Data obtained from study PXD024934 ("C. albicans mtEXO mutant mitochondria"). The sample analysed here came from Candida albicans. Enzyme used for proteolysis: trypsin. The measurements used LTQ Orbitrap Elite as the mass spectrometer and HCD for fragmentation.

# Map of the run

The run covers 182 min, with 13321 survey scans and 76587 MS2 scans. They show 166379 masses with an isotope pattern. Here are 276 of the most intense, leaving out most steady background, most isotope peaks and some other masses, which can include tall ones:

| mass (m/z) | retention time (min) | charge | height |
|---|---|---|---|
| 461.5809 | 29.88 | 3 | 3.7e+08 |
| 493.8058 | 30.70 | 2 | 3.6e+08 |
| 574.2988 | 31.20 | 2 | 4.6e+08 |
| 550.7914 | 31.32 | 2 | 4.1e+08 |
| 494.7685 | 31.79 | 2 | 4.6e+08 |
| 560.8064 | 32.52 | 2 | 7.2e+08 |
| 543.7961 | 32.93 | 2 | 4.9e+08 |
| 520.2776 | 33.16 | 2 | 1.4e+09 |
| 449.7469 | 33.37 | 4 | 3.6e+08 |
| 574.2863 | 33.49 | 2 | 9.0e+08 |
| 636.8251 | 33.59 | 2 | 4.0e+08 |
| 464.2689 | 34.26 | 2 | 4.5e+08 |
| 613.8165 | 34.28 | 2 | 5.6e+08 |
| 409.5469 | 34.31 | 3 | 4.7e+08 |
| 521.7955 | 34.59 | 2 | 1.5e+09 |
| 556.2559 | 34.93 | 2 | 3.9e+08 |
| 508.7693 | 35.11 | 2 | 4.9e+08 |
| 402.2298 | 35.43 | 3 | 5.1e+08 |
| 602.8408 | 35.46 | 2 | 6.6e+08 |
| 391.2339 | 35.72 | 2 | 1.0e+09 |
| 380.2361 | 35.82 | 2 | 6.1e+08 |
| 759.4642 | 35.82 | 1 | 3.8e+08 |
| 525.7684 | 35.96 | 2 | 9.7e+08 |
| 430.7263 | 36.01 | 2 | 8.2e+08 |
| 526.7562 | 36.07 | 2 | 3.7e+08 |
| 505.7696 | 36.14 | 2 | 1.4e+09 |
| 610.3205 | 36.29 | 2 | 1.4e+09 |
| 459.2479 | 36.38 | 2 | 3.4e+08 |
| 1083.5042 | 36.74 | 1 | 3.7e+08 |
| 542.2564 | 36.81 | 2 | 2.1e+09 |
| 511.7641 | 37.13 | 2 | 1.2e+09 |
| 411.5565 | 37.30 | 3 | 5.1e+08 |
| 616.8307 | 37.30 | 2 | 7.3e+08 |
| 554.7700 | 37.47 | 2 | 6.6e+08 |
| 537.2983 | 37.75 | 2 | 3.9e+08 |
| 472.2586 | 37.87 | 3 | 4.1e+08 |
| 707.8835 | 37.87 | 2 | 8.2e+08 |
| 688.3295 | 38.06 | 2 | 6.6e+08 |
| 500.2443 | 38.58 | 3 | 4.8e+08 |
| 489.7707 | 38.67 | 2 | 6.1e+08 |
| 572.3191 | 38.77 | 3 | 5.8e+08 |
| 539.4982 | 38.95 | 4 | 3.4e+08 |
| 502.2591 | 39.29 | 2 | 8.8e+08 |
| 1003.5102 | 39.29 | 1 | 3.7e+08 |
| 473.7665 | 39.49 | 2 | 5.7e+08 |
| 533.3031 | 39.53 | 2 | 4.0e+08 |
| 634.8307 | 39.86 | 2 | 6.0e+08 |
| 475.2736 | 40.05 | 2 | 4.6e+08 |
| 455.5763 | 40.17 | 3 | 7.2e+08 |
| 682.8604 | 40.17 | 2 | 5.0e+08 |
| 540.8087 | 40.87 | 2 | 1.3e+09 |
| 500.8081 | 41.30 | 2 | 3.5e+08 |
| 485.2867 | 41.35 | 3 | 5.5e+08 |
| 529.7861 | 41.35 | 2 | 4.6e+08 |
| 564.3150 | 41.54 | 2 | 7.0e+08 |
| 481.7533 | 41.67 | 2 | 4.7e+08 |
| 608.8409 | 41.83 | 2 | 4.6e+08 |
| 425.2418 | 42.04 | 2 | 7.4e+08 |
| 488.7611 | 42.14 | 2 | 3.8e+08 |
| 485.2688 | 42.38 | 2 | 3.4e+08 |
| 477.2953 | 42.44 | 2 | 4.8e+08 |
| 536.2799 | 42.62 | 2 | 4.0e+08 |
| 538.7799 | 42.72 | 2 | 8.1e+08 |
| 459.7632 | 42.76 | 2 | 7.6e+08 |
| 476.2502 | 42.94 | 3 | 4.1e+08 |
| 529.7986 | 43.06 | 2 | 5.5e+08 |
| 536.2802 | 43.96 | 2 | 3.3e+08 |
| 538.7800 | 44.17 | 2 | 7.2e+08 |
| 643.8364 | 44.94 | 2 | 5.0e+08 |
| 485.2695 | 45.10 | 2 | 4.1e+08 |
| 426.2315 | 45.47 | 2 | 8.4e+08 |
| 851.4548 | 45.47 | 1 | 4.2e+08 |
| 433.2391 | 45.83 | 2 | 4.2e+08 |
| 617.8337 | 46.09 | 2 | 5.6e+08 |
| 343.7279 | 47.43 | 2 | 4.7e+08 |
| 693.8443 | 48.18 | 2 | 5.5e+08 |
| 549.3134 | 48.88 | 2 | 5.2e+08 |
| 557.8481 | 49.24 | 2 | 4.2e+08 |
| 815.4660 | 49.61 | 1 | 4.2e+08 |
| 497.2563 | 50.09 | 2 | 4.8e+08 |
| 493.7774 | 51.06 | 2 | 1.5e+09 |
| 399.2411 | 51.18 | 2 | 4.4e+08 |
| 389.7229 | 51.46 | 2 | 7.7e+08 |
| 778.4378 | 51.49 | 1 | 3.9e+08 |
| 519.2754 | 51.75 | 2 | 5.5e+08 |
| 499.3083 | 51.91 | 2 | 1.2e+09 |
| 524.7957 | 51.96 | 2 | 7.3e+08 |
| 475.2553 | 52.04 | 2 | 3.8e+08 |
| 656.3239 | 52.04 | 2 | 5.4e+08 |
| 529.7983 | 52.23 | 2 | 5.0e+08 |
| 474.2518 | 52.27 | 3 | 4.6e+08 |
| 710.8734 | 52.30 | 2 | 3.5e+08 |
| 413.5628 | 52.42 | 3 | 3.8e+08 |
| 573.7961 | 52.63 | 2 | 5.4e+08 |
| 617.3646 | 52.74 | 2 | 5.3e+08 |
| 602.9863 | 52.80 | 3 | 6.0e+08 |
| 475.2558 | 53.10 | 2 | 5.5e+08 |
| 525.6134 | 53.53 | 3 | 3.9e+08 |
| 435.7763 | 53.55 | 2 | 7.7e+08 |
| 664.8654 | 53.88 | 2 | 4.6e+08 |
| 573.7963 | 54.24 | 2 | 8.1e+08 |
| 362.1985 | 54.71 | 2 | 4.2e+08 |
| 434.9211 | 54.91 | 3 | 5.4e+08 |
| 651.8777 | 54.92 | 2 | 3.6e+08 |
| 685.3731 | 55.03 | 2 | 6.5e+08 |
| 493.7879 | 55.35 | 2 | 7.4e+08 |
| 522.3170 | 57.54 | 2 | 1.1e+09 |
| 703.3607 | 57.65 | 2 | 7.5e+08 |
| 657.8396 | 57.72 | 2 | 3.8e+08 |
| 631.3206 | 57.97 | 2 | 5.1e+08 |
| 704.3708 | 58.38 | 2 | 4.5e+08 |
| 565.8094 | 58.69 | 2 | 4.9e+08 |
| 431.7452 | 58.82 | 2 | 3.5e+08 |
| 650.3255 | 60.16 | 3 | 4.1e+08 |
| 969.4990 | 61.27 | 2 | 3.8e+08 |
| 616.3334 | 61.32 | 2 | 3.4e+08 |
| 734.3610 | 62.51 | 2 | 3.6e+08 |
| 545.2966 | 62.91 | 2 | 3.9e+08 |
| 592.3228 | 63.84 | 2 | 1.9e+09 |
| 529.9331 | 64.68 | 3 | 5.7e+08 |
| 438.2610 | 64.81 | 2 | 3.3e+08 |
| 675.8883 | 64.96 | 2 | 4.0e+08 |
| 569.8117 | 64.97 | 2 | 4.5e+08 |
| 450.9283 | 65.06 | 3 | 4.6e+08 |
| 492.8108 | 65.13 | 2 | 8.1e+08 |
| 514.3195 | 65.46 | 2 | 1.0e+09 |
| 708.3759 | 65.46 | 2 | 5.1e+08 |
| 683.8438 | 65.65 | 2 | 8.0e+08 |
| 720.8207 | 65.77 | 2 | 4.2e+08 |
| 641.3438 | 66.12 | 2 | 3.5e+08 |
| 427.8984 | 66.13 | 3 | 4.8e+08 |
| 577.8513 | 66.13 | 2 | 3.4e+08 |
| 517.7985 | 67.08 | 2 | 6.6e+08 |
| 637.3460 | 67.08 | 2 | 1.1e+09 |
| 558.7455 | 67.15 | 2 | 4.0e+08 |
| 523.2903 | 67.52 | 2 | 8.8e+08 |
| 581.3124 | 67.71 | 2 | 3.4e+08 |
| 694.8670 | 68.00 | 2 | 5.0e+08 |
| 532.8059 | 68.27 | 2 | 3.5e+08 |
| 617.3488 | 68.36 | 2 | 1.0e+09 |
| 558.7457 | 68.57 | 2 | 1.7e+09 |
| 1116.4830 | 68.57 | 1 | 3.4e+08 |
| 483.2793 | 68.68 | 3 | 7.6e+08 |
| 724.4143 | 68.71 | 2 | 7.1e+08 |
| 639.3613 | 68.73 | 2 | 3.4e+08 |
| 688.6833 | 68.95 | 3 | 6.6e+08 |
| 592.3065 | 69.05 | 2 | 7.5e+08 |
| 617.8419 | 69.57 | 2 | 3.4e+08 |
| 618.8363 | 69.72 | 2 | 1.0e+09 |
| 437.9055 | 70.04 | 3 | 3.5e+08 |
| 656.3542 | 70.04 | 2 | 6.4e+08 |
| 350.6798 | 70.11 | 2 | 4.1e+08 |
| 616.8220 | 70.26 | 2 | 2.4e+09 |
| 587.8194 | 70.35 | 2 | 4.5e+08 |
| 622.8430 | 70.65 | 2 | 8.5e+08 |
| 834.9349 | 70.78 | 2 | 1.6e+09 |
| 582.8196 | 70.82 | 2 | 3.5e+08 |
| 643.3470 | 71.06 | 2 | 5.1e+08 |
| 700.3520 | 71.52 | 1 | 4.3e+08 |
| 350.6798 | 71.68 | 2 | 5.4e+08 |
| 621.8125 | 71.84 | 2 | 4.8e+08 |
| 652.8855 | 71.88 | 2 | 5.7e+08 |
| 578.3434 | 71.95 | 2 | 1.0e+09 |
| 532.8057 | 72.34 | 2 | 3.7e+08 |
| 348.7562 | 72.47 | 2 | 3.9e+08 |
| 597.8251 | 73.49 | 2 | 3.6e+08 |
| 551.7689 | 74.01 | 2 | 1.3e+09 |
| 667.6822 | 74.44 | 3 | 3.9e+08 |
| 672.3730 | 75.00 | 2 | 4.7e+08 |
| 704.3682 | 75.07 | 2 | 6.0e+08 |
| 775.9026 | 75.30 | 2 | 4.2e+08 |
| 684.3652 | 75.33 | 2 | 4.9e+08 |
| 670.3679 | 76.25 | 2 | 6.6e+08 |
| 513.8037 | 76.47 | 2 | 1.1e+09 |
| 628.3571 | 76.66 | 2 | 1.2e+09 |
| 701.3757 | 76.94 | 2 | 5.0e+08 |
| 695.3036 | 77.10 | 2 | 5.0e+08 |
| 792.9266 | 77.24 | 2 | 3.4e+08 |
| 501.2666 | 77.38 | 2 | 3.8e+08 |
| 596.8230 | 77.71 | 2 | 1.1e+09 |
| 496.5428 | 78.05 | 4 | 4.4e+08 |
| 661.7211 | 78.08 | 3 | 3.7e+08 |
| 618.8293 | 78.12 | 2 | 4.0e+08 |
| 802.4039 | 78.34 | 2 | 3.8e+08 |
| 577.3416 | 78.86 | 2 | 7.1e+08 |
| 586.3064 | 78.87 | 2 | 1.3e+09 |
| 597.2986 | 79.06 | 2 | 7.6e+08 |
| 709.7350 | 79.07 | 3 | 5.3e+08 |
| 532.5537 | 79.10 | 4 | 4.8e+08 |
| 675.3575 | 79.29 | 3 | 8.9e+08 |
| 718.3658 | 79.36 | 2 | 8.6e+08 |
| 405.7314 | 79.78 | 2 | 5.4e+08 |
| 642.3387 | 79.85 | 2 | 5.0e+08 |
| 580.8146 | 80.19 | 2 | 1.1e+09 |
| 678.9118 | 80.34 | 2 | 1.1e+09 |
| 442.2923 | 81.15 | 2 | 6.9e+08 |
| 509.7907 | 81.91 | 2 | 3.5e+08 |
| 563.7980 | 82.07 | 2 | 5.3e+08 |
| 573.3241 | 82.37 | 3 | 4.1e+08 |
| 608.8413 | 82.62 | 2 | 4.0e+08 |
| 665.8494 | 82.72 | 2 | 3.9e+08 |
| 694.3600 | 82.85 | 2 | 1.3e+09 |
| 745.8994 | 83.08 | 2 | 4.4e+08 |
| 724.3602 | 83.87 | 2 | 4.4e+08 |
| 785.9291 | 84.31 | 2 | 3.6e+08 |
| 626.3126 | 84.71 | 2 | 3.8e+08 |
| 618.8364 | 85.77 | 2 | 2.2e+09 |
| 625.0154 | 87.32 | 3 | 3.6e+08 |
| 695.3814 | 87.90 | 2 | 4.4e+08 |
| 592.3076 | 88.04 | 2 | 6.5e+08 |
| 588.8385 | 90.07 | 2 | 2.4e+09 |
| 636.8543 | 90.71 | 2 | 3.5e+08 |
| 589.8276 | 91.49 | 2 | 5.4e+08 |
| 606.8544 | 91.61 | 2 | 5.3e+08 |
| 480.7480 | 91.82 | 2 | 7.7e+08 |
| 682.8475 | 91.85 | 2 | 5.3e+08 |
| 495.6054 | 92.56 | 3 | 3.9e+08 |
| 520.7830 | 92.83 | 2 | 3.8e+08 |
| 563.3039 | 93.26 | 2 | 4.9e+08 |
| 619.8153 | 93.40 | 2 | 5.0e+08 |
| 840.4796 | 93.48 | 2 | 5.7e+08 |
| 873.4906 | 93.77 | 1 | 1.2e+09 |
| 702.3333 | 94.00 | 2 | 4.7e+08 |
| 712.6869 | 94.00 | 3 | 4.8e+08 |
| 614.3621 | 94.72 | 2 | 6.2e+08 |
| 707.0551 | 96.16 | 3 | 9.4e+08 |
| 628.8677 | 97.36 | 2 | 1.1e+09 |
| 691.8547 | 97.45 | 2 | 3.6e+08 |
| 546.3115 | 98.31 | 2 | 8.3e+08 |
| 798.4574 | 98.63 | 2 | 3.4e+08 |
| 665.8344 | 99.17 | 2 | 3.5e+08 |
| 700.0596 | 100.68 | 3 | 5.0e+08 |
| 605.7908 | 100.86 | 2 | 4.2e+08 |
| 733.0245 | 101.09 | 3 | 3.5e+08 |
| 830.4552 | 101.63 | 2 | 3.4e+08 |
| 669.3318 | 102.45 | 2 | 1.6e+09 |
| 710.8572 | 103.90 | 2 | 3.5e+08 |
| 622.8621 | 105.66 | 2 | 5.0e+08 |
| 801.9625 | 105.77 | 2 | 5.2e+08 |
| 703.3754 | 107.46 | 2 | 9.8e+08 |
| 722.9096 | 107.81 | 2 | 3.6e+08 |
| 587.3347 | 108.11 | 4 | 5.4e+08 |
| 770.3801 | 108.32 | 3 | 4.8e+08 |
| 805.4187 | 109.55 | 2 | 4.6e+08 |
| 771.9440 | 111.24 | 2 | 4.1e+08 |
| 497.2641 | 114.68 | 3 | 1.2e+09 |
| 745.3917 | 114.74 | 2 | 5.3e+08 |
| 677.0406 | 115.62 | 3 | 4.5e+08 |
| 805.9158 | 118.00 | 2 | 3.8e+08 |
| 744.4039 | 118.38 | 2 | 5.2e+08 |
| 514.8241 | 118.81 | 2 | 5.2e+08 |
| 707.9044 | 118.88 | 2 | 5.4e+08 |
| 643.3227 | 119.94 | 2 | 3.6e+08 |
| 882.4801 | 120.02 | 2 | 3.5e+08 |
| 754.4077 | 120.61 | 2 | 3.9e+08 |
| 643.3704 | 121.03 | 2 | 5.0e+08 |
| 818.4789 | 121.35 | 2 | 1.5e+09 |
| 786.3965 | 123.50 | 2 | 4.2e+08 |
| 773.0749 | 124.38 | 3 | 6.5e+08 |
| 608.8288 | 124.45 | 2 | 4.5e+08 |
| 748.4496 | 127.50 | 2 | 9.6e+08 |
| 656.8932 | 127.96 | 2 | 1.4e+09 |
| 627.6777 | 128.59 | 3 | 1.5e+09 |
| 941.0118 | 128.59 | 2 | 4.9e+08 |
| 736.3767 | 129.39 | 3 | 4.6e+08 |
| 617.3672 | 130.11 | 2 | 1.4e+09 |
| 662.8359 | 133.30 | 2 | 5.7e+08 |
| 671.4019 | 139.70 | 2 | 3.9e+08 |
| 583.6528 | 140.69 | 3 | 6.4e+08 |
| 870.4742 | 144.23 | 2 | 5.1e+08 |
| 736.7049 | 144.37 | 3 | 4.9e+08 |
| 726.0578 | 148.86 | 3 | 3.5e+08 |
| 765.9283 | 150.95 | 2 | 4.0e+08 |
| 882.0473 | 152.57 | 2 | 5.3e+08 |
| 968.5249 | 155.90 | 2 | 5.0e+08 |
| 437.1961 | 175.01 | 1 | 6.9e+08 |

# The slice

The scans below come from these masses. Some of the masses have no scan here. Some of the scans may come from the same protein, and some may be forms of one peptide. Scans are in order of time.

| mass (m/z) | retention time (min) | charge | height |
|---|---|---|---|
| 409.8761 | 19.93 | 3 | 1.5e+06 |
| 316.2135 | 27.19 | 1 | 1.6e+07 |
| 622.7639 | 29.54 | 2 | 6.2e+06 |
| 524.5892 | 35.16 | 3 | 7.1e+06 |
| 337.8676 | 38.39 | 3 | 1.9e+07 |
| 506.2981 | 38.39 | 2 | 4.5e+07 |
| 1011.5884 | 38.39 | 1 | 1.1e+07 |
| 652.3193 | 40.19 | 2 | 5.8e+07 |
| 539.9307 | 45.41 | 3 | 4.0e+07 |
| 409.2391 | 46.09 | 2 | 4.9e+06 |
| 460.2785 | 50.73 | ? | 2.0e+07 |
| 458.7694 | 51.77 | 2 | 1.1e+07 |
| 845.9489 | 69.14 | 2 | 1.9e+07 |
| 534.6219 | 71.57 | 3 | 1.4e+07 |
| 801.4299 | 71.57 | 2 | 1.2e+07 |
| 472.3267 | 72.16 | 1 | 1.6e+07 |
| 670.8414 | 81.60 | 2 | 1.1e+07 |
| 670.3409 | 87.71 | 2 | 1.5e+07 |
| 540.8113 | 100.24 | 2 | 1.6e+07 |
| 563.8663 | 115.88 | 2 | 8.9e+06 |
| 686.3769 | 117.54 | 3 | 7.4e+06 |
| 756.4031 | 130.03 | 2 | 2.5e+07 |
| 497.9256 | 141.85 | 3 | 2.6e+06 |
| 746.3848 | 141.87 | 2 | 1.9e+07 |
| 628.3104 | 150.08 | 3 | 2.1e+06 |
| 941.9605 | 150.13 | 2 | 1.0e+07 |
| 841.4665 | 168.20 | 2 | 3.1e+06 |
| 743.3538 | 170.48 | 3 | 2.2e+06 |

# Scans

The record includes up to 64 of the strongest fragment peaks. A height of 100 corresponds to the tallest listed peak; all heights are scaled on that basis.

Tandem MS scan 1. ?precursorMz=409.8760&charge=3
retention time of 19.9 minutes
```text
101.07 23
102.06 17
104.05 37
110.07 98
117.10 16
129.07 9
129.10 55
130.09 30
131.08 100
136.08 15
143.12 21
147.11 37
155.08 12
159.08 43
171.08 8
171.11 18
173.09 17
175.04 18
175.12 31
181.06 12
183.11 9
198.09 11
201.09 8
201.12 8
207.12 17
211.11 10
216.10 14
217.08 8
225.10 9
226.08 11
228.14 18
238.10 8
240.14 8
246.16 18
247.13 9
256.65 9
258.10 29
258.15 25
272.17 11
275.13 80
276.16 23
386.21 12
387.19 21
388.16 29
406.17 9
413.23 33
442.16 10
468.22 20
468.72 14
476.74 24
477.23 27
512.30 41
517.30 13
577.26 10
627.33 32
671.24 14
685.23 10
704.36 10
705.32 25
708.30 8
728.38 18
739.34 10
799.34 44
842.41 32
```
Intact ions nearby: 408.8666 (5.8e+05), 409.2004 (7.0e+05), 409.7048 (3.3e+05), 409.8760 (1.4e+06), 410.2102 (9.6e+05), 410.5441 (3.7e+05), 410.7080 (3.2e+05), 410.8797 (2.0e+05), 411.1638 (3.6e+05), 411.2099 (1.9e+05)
Leading candidate: SAVQNTDVHTR
Conf.: firm
Matched peaks:
imm(Q): 101.07
imm(H): 110.07
a2: 131.08
int(AV-CO): 143.12
b2: 159.08
int(AV): 171.11
y1: 175.12
int(NT-H2O): 198.09
y3^2: 207.12
int(NT): 216.10
int(TD): 217.08
int(VQ): 228.14
b3-H2O: 240.14
y4^2: 256.65
b3: 258.15
y2: 276.16
b4: 386.21
y3: 413.23
b9-NH3^2: 468.22
b9^2: 476.74
y8-NH3^2: 477.23
y4: 512.30
y5: 627.33
y6: 728.38
y7: 842.41

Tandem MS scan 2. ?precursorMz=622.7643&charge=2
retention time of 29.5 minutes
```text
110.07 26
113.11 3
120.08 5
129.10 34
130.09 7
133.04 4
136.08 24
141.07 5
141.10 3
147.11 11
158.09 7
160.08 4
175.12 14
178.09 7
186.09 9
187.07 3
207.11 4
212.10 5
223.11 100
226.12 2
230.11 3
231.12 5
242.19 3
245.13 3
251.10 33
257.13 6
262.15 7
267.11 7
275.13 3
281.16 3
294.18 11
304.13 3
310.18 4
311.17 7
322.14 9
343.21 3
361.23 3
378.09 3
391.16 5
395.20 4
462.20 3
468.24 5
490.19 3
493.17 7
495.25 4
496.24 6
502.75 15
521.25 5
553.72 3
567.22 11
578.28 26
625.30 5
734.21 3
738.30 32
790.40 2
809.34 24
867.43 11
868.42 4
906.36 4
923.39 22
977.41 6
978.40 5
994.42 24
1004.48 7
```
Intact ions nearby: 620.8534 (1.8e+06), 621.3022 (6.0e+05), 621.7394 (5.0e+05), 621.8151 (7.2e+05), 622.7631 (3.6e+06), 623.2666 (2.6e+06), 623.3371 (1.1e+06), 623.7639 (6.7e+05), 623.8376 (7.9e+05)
Leading candidate: SYANAC[+57.0215]GC[+57.0215]VSR
Conf.: firm
Matched peaks:
imm(C(cam)): 133.04
imm(Y): 136.08
y1-NH3: 158.09
y1: 175.12
int(AN): 186.09
a2: 223.11
y2-NH3: 245.13
b2: 251.10
int(ANA): 257.13
y2: 262.15
b3-H2O: 304.13
b3: 322.14
y3-H2O: 343.21
y3: 361.23
int(C[+57.0215]GC[+57.0215]): 378.09
y8^2: 462.20
b5-NH3: 490.19
y4: 521.25
y5: 578.28
y6: 738.30
y7: 809.34
y8-NH3: 906.36
y8: 923.39
y9-NH3: 977.41
y9: 994.42

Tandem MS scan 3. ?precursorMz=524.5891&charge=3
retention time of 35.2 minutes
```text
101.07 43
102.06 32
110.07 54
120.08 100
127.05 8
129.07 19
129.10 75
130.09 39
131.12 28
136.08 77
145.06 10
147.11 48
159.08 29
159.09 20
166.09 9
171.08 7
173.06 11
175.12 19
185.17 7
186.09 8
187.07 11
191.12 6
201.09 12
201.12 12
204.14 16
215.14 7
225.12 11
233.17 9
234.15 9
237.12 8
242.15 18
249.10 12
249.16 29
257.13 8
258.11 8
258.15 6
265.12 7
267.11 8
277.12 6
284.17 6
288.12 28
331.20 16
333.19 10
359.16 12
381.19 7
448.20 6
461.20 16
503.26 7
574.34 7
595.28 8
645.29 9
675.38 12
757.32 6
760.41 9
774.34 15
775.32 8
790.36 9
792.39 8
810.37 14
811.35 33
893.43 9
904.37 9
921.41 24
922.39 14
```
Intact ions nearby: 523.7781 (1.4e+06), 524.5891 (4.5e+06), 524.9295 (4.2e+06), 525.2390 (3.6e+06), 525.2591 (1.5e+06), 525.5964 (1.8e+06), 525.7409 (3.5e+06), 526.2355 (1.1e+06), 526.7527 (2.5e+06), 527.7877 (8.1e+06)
Leading candidate: DGEDKTNHTIQWK
Conf.: good
Matched peaks:
imm(Q): 101.07
imm(E): 102.06
imm(H): 110.07
y1-H2O: 129.10
y1-NH3: 130.09
a2: 145.06
y1: 147.11
imm(W): 159.09
b2: 173.06
y2: 333.19
y4: 574.34
y5: 675.38

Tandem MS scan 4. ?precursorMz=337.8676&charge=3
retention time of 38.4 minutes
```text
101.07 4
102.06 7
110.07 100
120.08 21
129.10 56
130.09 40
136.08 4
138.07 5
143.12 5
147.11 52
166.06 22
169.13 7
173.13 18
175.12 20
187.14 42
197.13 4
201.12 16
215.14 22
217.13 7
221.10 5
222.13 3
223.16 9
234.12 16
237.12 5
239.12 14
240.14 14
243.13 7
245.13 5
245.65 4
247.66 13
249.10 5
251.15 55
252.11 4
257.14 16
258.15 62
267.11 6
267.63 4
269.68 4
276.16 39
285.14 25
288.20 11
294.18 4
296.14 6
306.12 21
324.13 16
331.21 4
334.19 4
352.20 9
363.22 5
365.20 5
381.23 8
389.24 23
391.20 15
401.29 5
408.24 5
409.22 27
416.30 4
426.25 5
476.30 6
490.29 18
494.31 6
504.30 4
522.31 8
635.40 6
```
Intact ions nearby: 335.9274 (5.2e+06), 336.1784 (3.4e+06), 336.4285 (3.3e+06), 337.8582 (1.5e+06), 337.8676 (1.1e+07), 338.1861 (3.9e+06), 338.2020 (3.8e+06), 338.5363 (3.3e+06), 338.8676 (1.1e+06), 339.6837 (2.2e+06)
Leading candidate: IHTGITIEK
Conf.: firm
Matched peaks:
imm(E): 102.06
imm(H): 110.07
y1-H2O: 129.10
y1-NH3: 130.09
y1: 147.11
int(IT-CO): 187.14
int(IT-H2O): 197.13
int(IT): 215.14
int(HT-H2O): 221.10
a2: 223.16
int(HT): 239.12
int(IE): 243.13
y4^2: 245.65
b2: 251.15
y2-H2O: 258.15
y2: 276.16
int(HTG): 296.14
b3-H2O: 334.19
b3: 352.20
y7^2: 381.23
y3: 389.24
b4: 409.22
y4: 490.29
a5: 494.31
b5-H2O: 504.30
b5: 522.31

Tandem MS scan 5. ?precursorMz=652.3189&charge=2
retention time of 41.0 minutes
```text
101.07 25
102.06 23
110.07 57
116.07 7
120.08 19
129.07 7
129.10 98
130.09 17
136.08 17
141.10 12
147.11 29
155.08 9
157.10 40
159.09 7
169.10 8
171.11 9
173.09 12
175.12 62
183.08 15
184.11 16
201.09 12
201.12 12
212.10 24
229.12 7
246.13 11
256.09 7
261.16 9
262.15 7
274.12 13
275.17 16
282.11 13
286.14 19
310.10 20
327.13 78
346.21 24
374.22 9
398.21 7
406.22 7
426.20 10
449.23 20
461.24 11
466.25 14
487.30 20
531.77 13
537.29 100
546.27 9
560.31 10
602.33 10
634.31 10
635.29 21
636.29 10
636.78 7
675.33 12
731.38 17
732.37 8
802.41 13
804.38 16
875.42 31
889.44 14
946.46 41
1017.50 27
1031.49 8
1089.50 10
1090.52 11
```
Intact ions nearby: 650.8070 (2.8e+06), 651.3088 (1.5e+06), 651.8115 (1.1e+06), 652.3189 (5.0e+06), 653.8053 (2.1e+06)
Leading candidate: GVEAGSAEDIAQR selected as M+1
Conf.: firm
Matched peaks:
imm(Q): 101.07
imm(E): 102.06
a2: 129.10
b2: 157.10
y1: 175.12
b3: 286.14
y3: 374.22
y4: 487.30
y5: 602.33
y6: 731.38
y7: 802.41
y8: 889.44
y9: 946.46
y10: 1017.50

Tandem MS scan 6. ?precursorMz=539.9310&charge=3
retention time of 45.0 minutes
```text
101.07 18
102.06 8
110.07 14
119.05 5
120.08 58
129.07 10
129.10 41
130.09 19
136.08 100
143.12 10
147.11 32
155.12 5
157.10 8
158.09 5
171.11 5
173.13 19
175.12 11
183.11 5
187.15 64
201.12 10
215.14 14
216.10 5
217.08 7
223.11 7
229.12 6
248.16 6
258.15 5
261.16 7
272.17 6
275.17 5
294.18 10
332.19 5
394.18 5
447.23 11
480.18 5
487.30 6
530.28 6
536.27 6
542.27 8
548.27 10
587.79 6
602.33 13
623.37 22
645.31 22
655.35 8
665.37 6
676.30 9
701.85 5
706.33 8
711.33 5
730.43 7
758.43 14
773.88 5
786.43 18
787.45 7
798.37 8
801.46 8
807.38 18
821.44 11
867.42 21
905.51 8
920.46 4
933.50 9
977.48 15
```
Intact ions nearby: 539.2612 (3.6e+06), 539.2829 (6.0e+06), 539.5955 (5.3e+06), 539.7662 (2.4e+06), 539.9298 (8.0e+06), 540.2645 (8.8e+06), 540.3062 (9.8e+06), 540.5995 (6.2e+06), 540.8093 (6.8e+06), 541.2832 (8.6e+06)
Leading candidate: AGSIDDEEAKDVVNR
Conf.: good
Matched peaks:
a2: 101.07
imm(E): 102.06
b2: 129.07
y1-NH3: 158.09
y1: 175.12
b3: 216.10
y4: 487.30
y9^2: 530.28
y10^2: 587.79
y5: 602.33
y11^2: 645.31
y12^2: 701.85
y6: 730.43
y14^2: 773.88
y7: 801.46
Likely co-fragmented peptide: VGLTDDEVTK (2+, m/z 538.78): y1 147.11, b2 157.10, y2 248.16, y6 706.33, y7 807.38, y8 920.46, y9 977.48

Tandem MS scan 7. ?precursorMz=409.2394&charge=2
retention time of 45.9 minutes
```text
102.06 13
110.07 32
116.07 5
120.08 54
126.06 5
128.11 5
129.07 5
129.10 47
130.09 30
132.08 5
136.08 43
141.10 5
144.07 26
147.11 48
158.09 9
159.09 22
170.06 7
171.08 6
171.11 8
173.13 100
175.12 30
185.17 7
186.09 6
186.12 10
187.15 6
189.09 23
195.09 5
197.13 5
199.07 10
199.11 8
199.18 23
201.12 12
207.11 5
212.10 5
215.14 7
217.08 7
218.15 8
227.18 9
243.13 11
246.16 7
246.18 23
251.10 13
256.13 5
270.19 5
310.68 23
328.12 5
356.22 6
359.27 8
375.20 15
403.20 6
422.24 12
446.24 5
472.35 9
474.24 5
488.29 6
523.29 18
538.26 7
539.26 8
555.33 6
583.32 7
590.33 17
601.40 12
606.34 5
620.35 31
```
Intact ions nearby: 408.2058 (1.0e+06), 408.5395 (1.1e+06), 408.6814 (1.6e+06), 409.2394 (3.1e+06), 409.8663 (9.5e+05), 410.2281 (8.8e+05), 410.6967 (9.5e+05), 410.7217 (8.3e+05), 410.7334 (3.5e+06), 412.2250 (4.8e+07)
Leading candidate: DTELIVK
Conf.: firm
Matched peaks:
imm(E): 102.06
y1-H2O: 129.10
y1-NH3: 130.09
y1: 147.11
a2: 189.09
b2-H2O: 199.07
b2: 217.08
y2: 246.18
b3-H2O: 328.12
y3: 359.27
y4: 472.35
y5: 601.40

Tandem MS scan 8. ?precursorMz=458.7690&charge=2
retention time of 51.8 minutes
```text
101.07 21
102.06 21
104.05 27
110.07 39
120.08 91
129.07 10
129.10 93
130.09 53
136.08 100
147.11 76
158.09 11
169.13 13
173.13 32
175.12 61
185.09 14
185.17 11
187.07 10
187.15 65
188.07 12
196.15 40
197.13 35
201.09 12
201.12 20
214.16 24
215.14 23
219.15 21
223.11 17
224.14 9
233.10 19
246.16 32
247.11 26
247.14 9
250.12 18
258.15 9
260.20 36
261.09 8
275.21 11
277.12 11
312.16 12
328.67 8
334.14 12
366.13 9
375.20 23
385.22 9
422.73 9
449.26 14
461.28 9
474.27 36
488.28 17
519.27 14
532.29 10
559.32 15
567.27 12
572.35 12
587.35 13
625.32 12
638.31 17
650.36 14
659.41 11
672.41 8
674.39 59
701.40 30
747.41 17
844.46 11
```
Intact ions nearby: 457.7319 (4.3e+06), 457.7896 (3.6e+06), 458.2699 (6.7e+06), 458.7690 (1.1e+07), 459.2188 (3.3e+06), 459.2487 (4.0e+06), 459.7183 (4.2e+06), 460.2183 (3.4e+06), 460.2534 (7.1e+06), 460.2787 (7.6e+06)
Leading candidate: QLSLVEAR selected as M+1
Conf.: firm
Matched peaks:
a1: 101.07
imm(E): 102.06
y1-NH3: 158.09
y1: 175.12
a2: 214.16
b2-H2O: 224.14
y2: 246.16
b3-NH3: 312.16
y3: 375.20
parent-H2O^2: 449.26
y4: 474.27
y5: 587.35
y6: 674.39

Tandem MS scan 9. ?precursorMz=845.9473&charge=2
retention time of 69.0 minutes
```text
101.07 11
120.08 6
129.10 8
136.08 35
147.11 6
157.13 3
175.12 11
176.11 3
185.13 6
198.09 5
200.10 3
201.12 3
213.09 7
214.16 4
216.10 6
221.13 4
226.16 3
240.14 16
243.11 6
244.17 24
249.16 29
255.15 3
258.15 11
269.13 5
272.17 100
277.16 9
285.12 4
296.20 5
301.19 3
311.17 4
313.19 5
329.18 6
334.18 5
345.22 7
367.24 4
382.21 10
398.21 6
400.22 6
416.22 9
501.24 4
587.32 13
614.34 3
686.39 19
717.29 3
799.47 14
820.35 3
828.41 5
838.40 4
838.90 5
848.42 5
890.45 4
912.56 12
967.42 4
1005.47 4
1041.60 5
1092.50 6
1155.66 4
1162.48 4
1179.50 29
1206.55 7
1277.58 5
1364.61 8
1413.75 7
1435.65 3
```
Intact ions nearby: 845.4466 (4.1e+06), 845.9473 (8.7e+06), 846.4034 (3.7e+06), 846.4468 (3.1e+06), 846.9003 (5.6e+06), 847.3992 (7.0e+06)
Leading candidate: LYGSNNELIVNQTPK selected as M+1
Conf.: firm
Matched peaks:
imm(Q): 101.07
y1-H2O: 129.10
imm(Y): 136.08
y1: 147.11
y2-H2O: 226.16
y2: 244.17
a2: 249.16
b2: 277.16
b3: 334.18
y3: 345.22
y5: 587.32
y6: 686.39
y7: 799.47
y8: 912.56
y9: 1041.60
y13: 1413.75

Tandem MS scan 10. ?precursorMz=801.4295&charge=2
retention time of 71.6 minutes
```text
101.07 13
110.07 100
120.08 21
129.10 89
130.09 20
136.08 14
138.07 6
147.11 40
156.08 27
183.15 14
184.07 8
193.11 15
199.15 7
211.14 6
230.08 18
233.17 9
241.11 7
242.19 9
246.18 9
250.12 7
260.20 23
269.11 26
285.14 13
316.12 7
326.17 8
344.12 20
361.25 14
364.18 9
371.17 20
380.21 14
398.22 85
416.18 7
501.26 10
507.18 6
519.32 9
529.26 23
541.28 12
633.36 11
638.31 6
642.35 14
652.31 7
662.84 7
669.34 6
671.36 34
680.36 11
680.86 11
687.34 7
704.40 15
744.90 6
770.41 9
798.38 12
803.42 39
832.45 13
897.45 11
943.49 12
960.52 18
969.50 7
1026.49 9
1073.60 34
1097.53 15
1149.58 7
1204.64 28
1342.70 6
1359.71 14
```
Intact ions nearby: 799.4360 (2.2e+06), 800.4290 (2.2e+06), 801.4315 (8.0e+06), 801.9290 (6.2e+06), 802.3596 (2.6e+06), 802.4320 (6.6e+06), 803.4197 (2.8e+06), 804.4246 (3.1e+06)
Leading candidate: LFHMLQQANSATLK
Conf.: firm
Matched peaks:
imm(Q): 101.07
imm(H): 110.07
imm(F): 120.08
y1-H2O: 129.10
y1-NH3: 130.09
y1: 147.11
a2: 233.17
int(HM-CO): 241.11
y2-H2O: 242.19
y2: 260.20
int(HM): 269.11
int(FH): 285.14
y3: 361.25
b3-H2O: 380.21
b3: 398.22
int(FHM): 416.18
y5: 519.32
b4: 529.26
y6: 633.36
b5: 642.35
y12^2: 671.36
y7: 704.40
b6: 770.41
y8: 832.45
y9-NH3: 943.49
y9: 960.52
b8: 969.50
y10: 1073.60
y11: 1204.64

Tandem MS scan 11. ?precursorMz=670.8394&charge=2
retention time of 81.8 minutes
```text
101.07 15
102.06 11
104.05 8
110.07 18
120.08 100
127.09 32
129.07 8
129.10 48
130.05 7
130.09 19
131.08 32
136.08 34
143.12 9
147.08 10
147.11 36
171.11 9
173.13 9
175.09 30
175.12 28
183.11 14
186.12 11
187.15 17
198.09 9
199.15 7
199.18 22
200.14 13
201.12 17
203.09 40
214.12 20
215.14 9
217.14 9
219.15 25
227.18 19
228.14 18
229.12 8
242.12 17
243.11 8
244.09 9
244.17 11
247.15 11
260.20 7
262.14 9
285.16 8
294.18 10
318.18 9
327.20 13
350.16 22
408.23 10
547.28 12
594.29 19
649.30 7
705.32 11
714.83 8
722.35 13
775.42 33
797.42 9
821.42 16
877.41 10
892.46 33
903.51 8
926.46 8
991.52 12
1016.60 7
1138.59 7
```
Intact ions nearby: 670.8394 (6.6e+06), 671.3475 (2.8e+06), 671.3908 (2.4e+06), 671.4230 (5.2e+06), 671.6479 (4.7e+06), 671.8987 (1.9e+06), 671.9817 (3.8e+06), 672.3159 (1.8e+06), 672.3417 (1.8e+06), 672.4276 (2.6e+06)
Leading candidate: AMFVAVQGENFK
Conf.: firm
Matched peaks:
imm(Q): 101.07
imm(E): 102.06
imm(M): 104.05
imm(F): 120.08
y1-H2O: 129.10
y1-NH3: 130.09
y1: 147.11
a2: 175.09
b2: 203.09
int(VQG): 285.16
y2: 294.18
int(FVA): 318.18
b3: 350.16
y3: 408.23
y5: 594.29
y6-NH3: 705.32
y6: 722.35
y7: 821.42
y8: 892.46
y9: 991.52
y10: 1138.59

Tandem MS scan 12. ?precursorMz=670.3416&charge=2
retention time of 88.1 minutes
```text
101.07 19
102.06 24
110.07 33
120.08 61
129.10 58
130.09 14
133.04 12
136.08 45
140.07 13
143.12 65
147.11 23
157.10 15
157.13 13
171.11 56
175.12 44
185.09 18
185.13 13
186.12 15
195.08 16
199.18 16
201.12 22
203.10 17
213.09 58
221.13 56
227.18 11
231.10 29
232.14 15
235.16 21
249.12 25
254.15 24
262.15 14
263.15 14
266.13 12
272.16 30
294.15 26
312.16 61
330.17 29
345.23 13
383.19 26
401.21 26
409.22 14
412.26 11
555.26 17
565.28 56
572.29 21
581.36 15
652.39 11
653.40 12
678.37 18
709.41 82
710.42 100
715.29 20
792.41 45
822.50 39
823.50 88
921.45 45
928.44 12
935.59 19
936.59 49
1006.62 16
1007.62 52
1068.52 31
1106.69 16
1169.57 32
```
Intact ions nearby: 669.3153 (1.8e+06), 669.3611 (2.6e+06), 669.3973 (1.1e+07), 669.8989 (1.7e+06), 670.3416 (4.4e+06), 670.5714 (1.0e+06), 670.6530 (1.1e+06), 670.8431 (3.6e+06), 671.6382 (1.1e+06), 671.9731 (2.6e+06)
Leading candidate: AVTFENISTMAR
Conf.: firm
Matched peaks:
imm(E): 102.06
imm(F): 120.08
a2: 143.12
b2: 171.11
y1: 175.12
b3-H2O: 254.15
b3: 272.16
y5: 565.28
y6: 678.37
y7: 792.41
y8: 921.45
y9: 1068.52
y10: 1169.57

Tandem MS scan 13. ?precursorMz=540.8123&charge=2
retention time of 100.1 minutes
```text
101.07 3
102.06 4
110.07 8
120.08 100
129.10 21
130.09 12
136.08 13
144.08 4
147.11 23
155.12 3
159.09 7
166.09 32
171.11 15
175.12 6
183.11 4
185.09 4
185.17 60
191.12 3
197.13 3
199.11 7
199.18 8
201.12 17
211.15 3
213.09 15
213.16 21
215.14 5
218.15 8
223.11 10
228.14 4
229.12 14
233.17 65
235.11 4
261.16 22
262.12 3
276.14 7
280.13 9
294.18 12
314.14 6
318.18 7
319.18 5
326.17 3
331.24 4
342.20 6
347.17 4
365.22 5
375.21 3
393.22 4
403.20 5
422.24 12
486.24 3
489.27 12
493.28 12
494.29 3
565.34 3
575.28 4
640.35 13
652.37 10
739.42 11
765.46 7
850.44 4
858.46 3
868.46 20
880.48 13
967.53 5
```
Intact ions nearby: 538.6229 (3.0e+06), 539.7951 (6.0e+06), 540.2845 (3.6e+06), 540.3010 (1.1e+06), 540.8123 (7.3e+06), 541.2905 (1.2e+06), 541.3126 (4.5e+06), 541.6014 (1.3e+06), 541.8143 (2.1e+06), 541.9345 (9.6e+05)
Leading candidate: IVEVFAGAFK
Conf.: firm
Matched peaks:
imm(E): 102.06
imm(F): 120.08
y1-H2O: 129.10
y1-NH3: 130.09
y1: 147.11
a2: 185.17
int(VE-CO): 201.12
b2: 213.16
int(VE): 229.12
int(FAG): 276.14
y2: 294.18
int(VFA): 318.18
b3: 342.20
int(FAGA): 347.17
y3: 365.22
int(VFAG): 375.21
y4: 422.24
y5: 493.28
y6: 640.35
y7: 739.42
y8-H2O: 850.44
y8: 868.46
y9: 967.53
Likely co-fragmented peptide: TPDLSSFLAK (2+, m/z 539.80): b2 199.11, y2 218.15, b3 314.14, y3 331.24, y5 565.34, y6 652.37, y7 765.46, y8 880.48

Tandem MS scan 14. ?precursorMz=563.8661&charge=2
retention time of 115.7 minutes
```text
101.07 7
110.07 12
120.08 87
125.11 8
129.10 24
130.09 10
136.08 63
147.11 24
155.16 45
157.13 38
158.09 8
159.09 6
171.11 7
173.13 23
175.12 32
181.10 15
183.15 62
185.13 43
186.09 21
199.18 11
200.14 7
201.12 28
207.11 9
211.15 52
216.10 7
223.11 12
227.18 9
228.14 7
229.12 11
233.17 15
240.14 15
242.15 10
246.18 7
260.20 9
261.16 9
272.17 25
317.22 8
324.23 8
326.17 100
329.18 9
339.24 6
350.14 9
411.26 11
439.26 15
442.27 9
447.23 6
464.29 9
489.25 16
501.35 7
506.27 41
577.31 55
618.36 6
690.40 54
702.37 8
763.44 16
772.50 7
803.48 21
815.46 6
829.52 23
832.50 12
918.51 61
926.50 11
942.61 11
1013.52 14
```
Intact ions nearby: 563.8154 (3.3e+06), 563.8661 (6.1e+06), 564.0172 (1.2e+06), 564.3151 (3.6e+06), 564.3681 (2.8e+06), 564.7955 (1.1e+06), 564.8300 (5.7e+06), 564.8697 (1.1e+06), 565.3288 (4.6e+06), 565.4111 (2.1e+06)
Leading candidate: IALGSALLQLK
Conf.: good
Matched peaks:
imm(Q): 101.07
y1-H2O: 129.10
y1-NH3: 130.09
y1: 147.11
a2: 157.13
b2: 185.13
y2: 260.20
b5: 442.27
y4: 501.35
y7: 772.50
y8: 829.52
y9: 942.61

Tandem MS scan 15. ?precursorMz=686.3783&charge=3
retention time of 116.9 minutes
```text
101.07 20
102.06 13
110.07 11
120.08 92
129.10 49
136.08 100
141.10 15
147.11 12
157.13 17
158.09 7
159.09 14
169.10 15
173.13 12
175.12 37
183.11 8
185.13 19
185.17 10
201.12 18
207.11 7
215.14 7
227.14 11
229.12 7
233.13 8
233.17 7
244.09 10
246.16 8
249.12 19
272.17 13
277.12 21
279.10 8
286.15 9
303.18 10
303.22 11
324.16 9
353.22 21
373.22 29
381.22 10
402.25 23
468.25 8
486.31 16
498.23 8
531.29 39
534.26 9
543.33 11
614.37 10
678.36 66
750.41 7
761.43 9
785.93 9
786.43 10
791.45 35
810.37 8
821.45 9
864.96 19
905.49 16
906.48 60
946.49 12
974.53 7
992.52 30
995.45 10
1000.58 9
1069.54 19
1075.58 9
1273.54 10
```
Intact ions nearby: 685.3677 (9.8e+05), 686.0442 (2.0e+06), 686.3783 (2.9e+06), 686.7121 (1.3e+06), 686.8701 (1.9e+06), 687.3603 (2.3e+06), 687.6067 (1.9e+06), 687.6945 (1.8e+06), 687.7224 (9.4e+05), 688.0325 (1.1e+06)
Leading candidate: LALDQWETVDASLKPTLR selected as M+1
Conf.: tentative
Matched peaks:
imm(Q): 101.07
imm(E): 102.06
a2: 157.13
y1-NH3: 158.09
imm(W): 159.09
y1: 175.12
b2: 185.13
y4: 486.31
y9: 1000.58

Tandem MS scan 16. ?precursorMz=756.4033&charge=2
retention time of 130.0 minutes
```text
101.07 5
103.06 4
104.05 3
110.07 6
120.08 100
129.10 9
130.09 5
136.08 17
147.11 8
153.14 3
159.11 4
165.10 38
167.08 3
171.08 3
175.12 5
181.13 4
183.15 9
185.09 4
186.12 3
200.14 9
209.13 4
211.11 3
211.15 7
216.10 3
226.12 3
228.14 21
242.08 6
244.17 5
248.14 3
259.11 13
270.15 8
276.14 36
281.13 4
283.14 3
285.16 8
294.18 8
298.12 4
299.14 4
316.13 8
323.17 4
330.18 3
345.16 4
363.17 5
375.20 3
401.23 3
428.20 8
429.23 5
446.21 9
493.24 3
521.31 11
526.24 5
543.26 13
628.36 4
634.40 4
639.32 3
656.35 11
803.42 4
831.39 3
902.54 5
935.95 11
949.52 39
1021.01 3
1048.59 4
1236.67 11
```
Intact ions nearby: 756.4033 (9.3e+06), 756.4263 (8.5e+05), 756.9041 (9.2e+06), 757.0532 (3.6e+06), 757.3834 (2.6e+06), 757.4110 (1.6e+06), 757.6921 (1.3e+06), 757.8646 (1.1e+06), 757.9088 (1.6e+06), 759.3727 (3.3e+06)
Leading candidate: FQSTVPSMINIFK
Conf.: firm
Matched peaks:
imm(Q): 101.07
imm(M): 104.05
imm(F): 120.08
y1-H2O: 129.10
y1-NH3: 130.09
y1: 147.11
int(PS-H2O): 167.08
int(PS): 185.09
int(IN-CO): 200.14
int(QS): 216.10
int(IN): 228.14
a2: 248.14
b2-NH3: 259.11
b2: 276.14
y2: 294.18
int(PSM-H2O): 298.12
int(PSM): 316.13
b3-H2O: 345.16
b3: 363.17
int(NIF): 375.20
b4-H2O: 446.21
y4: 521.31
int(PSMIN): 543.26
y5: 634.40
int(PSMINI): 656.35
y8: 949.52
y9: 1048.59
y11: 1236.67

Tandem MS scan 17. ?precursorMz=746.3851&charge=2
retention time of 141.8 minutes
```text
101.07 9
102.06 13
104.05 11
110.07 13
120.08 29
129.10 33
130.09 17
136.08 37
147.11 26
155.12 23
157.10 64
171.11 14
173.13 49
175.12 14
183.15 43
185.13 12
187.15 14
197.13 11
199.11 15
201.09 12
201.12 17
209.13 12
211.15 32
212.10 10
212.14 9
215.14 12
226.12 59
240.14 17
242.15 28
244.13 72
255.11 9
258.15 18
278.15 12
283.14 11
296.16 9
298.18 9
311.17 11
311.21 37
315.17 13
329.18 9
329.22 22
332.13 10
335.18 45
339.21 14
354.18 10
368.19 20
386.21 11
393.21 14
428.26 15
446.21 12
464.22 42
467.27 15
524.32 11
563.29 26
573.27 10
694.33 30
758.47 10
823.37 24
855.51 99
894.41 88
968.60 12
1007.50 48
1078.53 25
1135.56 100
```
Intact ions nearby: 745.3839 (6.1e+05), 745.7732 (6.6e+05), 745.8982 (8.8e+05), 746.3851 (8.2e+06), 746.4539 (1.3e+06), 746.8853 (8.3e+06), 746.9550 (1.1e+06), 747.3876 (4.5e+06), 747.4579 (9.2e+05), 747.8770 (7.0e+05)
Leading candidate: VGSIGAIAEMVEGMK
Conf.: firm
Matched peaks:
imm(E): 102.06
imm(M): 104.05
a2: 129.10
y1-NH3: 130.09
y1: 147.11
b2: 157.10
int(IG): 171.11
int(SI-CO): 173.13
int(AI): 185.13
int(AE): 201.09
int(SI): 201.12
b3-H2O: 226.12
int(GSI-H2O): 240.14
int(IGA): 242.15
b3: 244.13
int(GSI): 258.15
y2: 278.15
int(GSIG): 315.17
int(SIGA): 329.18
int(AEM): 332.13
y3: 335.18
b4-H2O: 339.21
y4-H2O: 446.21
y4: 464.22
b6-H2O: 467.27
y5: 563.29
y6: 694.33
y7: 823.37
y8: 894.41
y9: 1007.50
y10: 1078.53
y11: 1135.56

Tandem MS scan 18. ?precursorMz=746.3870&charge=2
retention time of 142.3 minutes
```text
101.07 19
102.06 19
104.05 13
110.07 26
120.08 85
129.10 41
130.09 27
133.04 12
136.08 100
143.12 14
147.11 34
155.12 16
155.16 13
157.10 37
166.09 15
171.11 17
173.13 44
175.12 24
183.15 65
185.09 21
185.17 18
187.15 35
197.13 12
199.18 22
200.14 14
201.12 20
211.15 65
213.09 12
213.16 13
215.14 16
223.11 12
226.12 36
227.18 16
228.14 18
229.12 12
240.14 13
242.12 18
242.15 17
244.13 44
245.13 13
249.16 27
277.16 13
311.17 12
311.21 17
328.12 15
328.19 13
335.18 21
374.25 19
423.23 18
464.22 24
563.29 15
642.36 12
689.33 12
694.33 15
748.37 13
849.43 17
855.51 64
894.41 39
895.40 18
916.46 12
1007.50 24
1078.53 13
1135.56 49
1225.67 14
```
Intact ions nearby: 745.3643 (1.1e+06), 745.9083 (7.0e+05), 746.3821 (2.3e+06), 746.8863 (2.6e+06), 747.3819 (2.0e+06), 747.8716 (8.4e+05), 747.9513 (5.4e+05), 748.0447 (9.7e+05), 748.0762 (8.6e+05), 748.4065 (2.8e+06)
The same precursor as scan 17. The peaks in common include that scan's y3, y4, y5, y6, y8, y9, y10 and y11.
Leading candidate: VGSIGAIAEMVEGMK
Conf.: firm
Matched peaks:
imm(E): 102.06
imm(M): 104.05
a2: 129.10
y1-NH3: 130.09
y1: 147.11
b2: 157.10
b3-H2O: 226.12
int(IGA): 242.15
b3: 244.13
y3: 335.18
y4: 464.22
y5: 563.29
y6: 694.33
y8: 894.41
y9: 1007.50
y10: 1078.53
y11: 1135.56

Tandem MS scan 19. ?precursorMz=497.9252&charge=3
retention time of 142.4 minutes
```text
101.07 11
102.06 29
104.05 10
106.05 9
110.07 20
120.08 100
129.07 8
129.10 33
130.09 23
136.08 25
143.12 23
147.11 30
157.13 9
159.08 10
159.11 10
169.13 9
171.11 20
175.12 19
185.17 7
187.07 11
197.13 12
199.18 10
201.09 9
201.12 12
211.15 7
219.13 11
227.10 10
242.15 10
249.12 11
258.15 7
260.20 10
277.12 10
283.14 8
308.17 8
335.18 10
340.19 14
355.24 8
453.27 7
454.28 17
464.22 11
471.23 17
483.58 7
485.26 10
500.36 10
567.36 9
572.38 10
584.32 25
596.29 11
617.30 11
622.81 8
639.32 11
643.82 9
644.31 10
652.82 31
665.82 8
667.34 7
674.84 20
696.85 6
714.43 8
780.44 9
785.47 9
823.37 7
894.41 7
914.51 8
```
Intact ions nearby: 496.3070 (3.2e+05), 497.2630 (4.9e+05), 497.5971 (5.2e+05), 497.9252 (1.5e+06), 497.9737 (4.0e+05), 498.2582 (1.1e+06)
Same neutral mass as scan 17, at another charge. Recurring here: that scan's y1, y3, y4, y7 and y8.
Leading candidate: VGSIGAIAEMVEGMK
Conf.: good
Matched peaks:
imm(E): 102.06
imm(M): 104.05
a2: 129.10
y1-NH3: 130.09
y1: 147.11
y3: 335.18
y4: 464.22
y14^2: 696.85
b9-H2O: 780.44
y7: 823.37
y8: 894.41

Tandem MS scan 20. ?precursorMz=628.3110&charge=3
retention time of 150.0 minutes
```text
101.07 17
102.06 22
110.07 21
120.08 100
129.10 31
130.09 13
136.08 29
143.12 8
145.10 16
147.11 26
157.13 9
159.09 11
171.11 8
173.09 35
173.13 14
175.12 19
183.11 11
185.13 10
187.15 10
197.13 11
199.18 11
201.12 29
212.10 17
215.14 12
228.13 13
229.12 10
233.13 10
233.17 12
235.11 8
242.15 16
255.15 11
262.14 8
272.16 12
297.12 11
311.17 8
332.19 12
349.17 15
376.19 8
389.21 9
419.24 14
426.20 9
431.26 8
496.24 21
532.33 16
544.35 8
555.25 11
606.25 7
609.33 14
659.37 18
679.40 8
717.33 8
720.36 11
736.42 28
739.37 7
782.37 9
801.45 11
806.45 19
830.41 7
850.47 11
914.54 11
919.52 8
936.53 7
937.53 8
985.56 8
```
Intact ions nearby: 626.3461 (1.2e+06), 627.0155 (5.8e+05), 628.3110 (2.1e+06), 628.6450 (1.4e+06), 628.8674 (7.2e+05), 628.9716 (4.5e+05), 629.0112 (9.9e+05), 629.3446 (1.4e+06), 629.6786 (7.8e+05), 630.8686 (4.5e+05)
Leading candidate: EANPYSEELLQIFSDK
Conf.: good
Matched peaks:
imm(Q): 101.07
a1: 102.06
imm(F): 120.08
y1-H2O: 129.10
y1-NH3: 130.09
imm(Y): 136.08
y1: 147.11
a2: 173.09
y2: 262.14
b3-H2O: 297.12
y3: 349.17
y4: 496.24
int(PYSEE): 606.25
y5: 609.33
y6-NH3: 720.36
y7: 850.47
Likely co-fragmented peptide: LNPNVDELALFDIVNAK (3+, m/z 629.01): b2 228.13, y3 332.19, y4 431.26, y5 544.35, y6 659.37, b7 782.37, y7 806.45

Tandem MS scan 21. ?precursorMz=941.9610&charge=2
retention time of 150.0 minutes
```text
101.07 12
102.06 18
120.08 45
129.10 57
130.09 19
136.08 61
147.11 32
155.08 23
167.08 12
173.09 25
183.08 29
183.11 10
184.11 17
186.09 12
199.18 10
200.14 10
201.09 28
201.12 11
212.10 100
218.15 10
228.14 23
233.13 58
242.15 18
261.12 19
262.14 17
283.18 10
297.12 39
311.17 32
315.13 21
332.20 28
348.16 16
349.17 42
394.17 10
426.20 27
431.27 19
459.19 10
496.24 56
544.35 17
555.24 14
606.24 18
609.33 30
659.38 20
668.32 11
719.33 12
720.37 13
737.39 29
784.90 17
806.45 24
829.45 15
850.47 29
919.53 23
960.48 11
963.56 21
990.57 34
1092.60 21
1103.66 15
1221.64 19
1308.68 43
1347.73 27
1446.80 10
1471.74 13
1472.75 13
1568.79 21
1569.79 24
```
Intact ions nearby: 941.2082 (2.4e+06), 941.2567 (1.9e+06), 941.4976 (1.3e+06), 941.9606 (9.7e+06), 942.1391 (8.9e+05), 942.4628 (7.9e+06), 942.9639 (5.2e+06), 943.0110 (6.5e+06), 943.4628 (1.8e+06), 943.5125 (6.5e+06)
The same neutral mass as scan 20, in a different charge state and at about the same time. Recurring here: scan 20's y1, y2, y3, y4, y5 and y7.
Leading candidate: EANPYSEELLQIFSDK
Conf.: firm
Matched peaks:
imm(Q): 101.07
a1: 102.06
imm(F): 120.08
y1-H2O: 129.10
y1-NH3: 130.09
imm(Y): 136.08
y1: 147.11
a2: 173.09
b2-H2O: 183.08
int(NP-CO): 184.11
int(AN): 186.09
b2: 201.09
int(NP): 212.10
int(PY-CO): 233.13
int(LQ): 242.15
int(PY): 261.12
y2: 262.14
b3-H2O: 297.12
b3: 315.13
int(PYS): 348.16
y3: 349.17
b4-H2O: 394.17
y4: 496.24
int(PYSEE): 606.24
y5: 609.33
int(PYSEEL): 719.33
y6-NH3: 720.37
y6: 737.39
y13^2: 784.90
y7: 850.47
y8: 963.56
y9: 1092.60
y10: 1221.64
y11: 1308.68
y12: 1471.74
y12 M+1: 1472.75
y13: 1568.79
y13 M+1: 1569.79

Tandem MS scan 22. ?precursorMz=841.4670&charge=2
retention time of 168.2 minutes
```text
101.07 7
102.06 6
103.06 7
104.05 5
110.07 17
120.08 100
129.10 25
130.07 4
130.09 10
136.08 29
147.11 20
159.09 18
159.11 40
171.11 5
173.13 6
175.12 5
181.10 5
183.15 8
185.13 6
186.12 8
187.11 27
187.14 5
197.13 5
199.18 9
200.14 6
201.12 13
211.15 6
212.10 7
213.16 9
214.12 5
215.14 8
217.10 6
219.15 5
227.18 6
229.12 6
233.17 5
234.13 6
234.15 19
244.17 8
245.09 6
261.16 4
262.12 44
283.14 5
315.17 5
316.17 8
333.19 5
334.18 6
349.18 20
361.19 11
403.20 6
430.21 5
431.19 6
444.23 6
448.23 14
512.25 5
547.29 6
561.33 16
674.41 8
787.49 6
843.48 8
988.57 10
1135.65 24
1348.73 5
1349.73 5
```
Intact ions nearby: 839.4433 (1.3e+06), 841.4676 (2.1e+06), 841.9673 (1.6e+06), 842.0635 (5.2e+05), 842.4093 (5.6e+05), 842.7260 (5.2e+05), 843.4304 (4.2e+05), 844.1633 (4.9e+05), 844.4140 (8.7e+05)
Leading candidate: SVFNVFNSLILVDSK
Conf.: firm
Matched peaks:
imm(F): 120.08
y1-H2O: 129.10
y1-NH3: 130.09
y1: 147.11
a2: 159.11
int(SL-CO): 173.13
int(NV-CO): 186.12
b2: 187.11
int(LI-CO): 199.18
int(SL): 201.12
int(LV): 213.16
int(NV): 214.12
int(LI): 227.18
int(FN-CO): 234.13
y2: 234.15
int(FN): 262.12
int(NSL): 315.17
b3-H2O: 316.17
b3: 334.18
y3: 349.18
int(VFN): 361.19
b4-H2O: 430.21
b4-NH3: 431.19
y4: 448.23
b5: 547.29
y5: 561.33
y6: 674.41
y7: 787.49
y9: 988.57
y10: 1135.65
y12: 1348.73
y12 M+1: 1349.73

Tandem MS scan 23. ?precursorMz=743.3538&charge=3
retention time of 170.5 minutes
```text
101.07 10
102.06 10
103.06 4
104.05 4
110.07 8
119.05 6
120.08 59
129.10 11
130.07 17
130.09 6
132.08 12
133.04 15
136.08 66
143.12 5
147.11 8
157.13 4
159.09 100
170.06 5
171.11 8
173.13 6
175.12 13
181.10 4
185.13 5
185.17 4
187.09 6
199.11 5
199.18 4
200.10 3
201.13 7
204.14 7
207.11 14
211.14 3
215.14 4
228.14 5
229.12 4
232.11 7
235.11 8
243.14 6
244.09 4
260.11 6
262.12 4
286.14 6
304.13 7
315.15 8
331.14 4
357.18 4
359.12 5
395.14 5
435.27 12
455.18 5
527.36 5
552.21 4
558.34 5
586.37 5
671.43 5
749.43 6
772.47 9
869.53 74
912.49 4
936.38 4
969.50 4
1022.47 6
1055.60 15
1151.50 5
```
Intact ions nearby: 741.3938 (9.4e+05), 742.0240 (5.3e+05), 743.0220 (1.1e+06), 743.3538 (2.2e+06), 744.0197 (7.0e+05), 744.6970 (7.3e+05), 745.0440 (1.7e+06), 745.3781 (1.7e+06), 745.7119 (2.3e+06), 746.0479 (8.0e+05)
Leading candidate: YAC[+57.0215]VALDGLIEFMSHNAMGK selected as M+1
Conf.: tentative
Matched peaks:
imm(E): 102.06
imm(M): 104.05
imm(H): 110.07
imm(F): 120.08
y1-H2O: 129.10
y1-NH3: 130.09
imm(C(cam)): 133.04
imm(Y): 136.08
y1: 147.11
y2: 204.14
a2: 207.11
b2: 235.11
int(AMG): 260.11
int(LDG): 286.14
int(AC[+57.0215]V): 331.14
int(ALDG): 357.18
b3: 395.14
y10: 1151.50

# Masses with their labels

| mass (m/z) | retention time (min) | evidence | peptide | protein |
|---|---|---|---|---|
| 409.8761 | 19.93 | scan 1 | SAVQNTDVHTR | IPO4/5-like TPR repeats domain-containing protein (A0A1D8PDL7) |
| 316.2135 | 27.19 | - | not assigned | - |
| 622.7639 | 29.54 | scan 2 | SYANAC[+57.0215]GC[+57.0215]VSR | IPO4/5-like TPR repeats domain-containing protein (A0A1D8PDL7) |
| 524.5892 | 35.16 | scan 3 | DGEDKTNHTIQWK | Transcription factor TFIIIC subunit (A0A1D8PQW6) |
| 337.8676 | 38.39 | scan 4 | IHTGITIEK | IPO4/5-like TPR repeats domain-containing protein (A0A1D8PDL7) |
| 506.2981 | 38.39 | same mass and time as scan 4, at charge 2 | IHTGITIEK | IPO4/5-like TPR repeats domain-containing protein (A0A1D8PDL7) |
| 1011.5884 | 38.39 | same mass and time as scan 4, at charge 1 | IHTGITIEK | IPO4/5-like TPR repeats domain-containing protein (A0A1D8PDL7) |
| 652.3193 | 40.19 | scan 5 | GVEAGSAEDIAQR selected as M+1 | Transcription factor TFIIIC subunit (A0A1D8PQW6) |
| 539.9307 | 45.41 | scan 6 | AGSIDDEEAKDVVNR | IPO4/5-like TPR repeats domain-containing protein (A0A1D8PDL7) |
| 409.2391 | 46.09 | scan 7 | DTELIVK | IPO4/5-like TPR repeats domain-containing protein (A0A1D8PDL7) |
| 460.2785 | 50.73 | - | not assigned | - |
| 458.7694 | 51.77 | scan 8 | QLSLVEAR selected as M+1 | IPO4/5-like TPR repeats domain-containing protein (A0A1D8PDL7) |
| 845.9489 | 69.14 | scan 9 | LYGSNNELIVNQTPK selected as M+1 | IPO4/5-like TPR repeats domain-containing protein (A0A1D8PDL7) |
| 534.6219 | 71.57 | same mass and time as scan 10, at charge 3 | LFHMLQQANSATLK | IPO4/5-like TPR repeats domain-containing protein (A0A1D8PDL7) |
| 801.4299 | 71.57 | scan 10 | LFHMLQQANSATLK | IPO4/5-like TPR repeats domain-containing protein (A0A1D8PDL7) |
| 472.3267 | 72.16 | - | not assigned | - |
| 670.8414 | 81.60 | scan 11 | AMFVAVQGENFK | IPO4/5-like TPR repeats domain-containing protein (A0A1D8PDL7) |
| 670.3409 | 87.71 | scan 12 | AVTFENISTMAR | IPO4/5-like TPR repeats domain-containing protein (A0A1D8PDL7) |
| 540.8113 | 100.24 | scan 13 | IVEVFAGAFK | IPO4/5-like TPR repeats domain-containing protein (A0A1D8PDL7) |
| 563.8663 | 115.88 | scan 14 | IALGSALLQLK | Transcription factor TFIIIC subunit (A0A1D8PQW6) |
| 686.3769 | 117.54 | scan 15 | LALDQWETVDASLKPTLR selected as M+1 (only a guess) | IPO4/5-like TPR repeats domain-containing protein (A0A1D8PDL7), if the peptide is right |
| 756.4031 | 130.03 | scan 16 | FQSTVPSMINIFK | IPO4/5-like TPR repeats domain-containing protein (A0A1D8PDL7) |
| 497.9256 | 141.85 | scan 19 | VGSIGAIAEMVEGMK | IPO4/5-like TPR repeats domain-containing protein (A0A1D8PDL7) |
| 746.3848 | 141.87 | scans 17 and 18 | VGSIGAIAEMVEGMK | IPO4/5-like TPR repeats domain-containing protein (A0A1D8PDL7) |
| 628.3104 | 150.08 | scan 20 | EANPYSEELLQIFSDK | IPO4/5-like TPR repeats domain-containing protein (A0A1D8PDL7) |
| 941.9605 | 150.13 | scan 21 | EANPYSEELLQIFSDK | IPO4/5-like TPR repeats domain-containing protein (A0A1D8PDL7) |
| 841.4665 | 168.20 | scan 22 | SVFNVFNSLILVDSK | IPO4/5-like TPR repeats domain-containing protein (A0A1D8PDL7) |
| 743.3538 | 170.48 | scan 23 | YAC[+57.0215]VALDGLIEFMSHNAMGK selected as M+1 (uncertain) | IPO4/5-like TPR repeats domain-containing protein (A0A1D8PDL7), if the peptide is right |

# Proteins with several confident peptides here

- Scans 1, 2, 4, 6, 7, 8, 9, 10, 11, 12, 13, 16, 17, 18, 19, 20, 21 and 22: 15 peptides of IPO4/5-like TPR repeats domain-containing protein (CAALFM_C105630CA, A0A1D8PDL7). These scans cover residues 59-66, 130-140, 210-222, 235-249, 410-416, 488-501, 552-563, 657-665, 718-729, 878-908, 958-983 and 1024-1048 of its 1109 residues. Scans 15 and 23 may belong here too.
- Scans 3, 5 and 14: 3 peptides of Transcription factor TFIIIC subunit (CAALFM_C701650WA, A0A1D8PQW6). These scans cover residues 179-189, 215-227 and 250-262 of its 485 residues.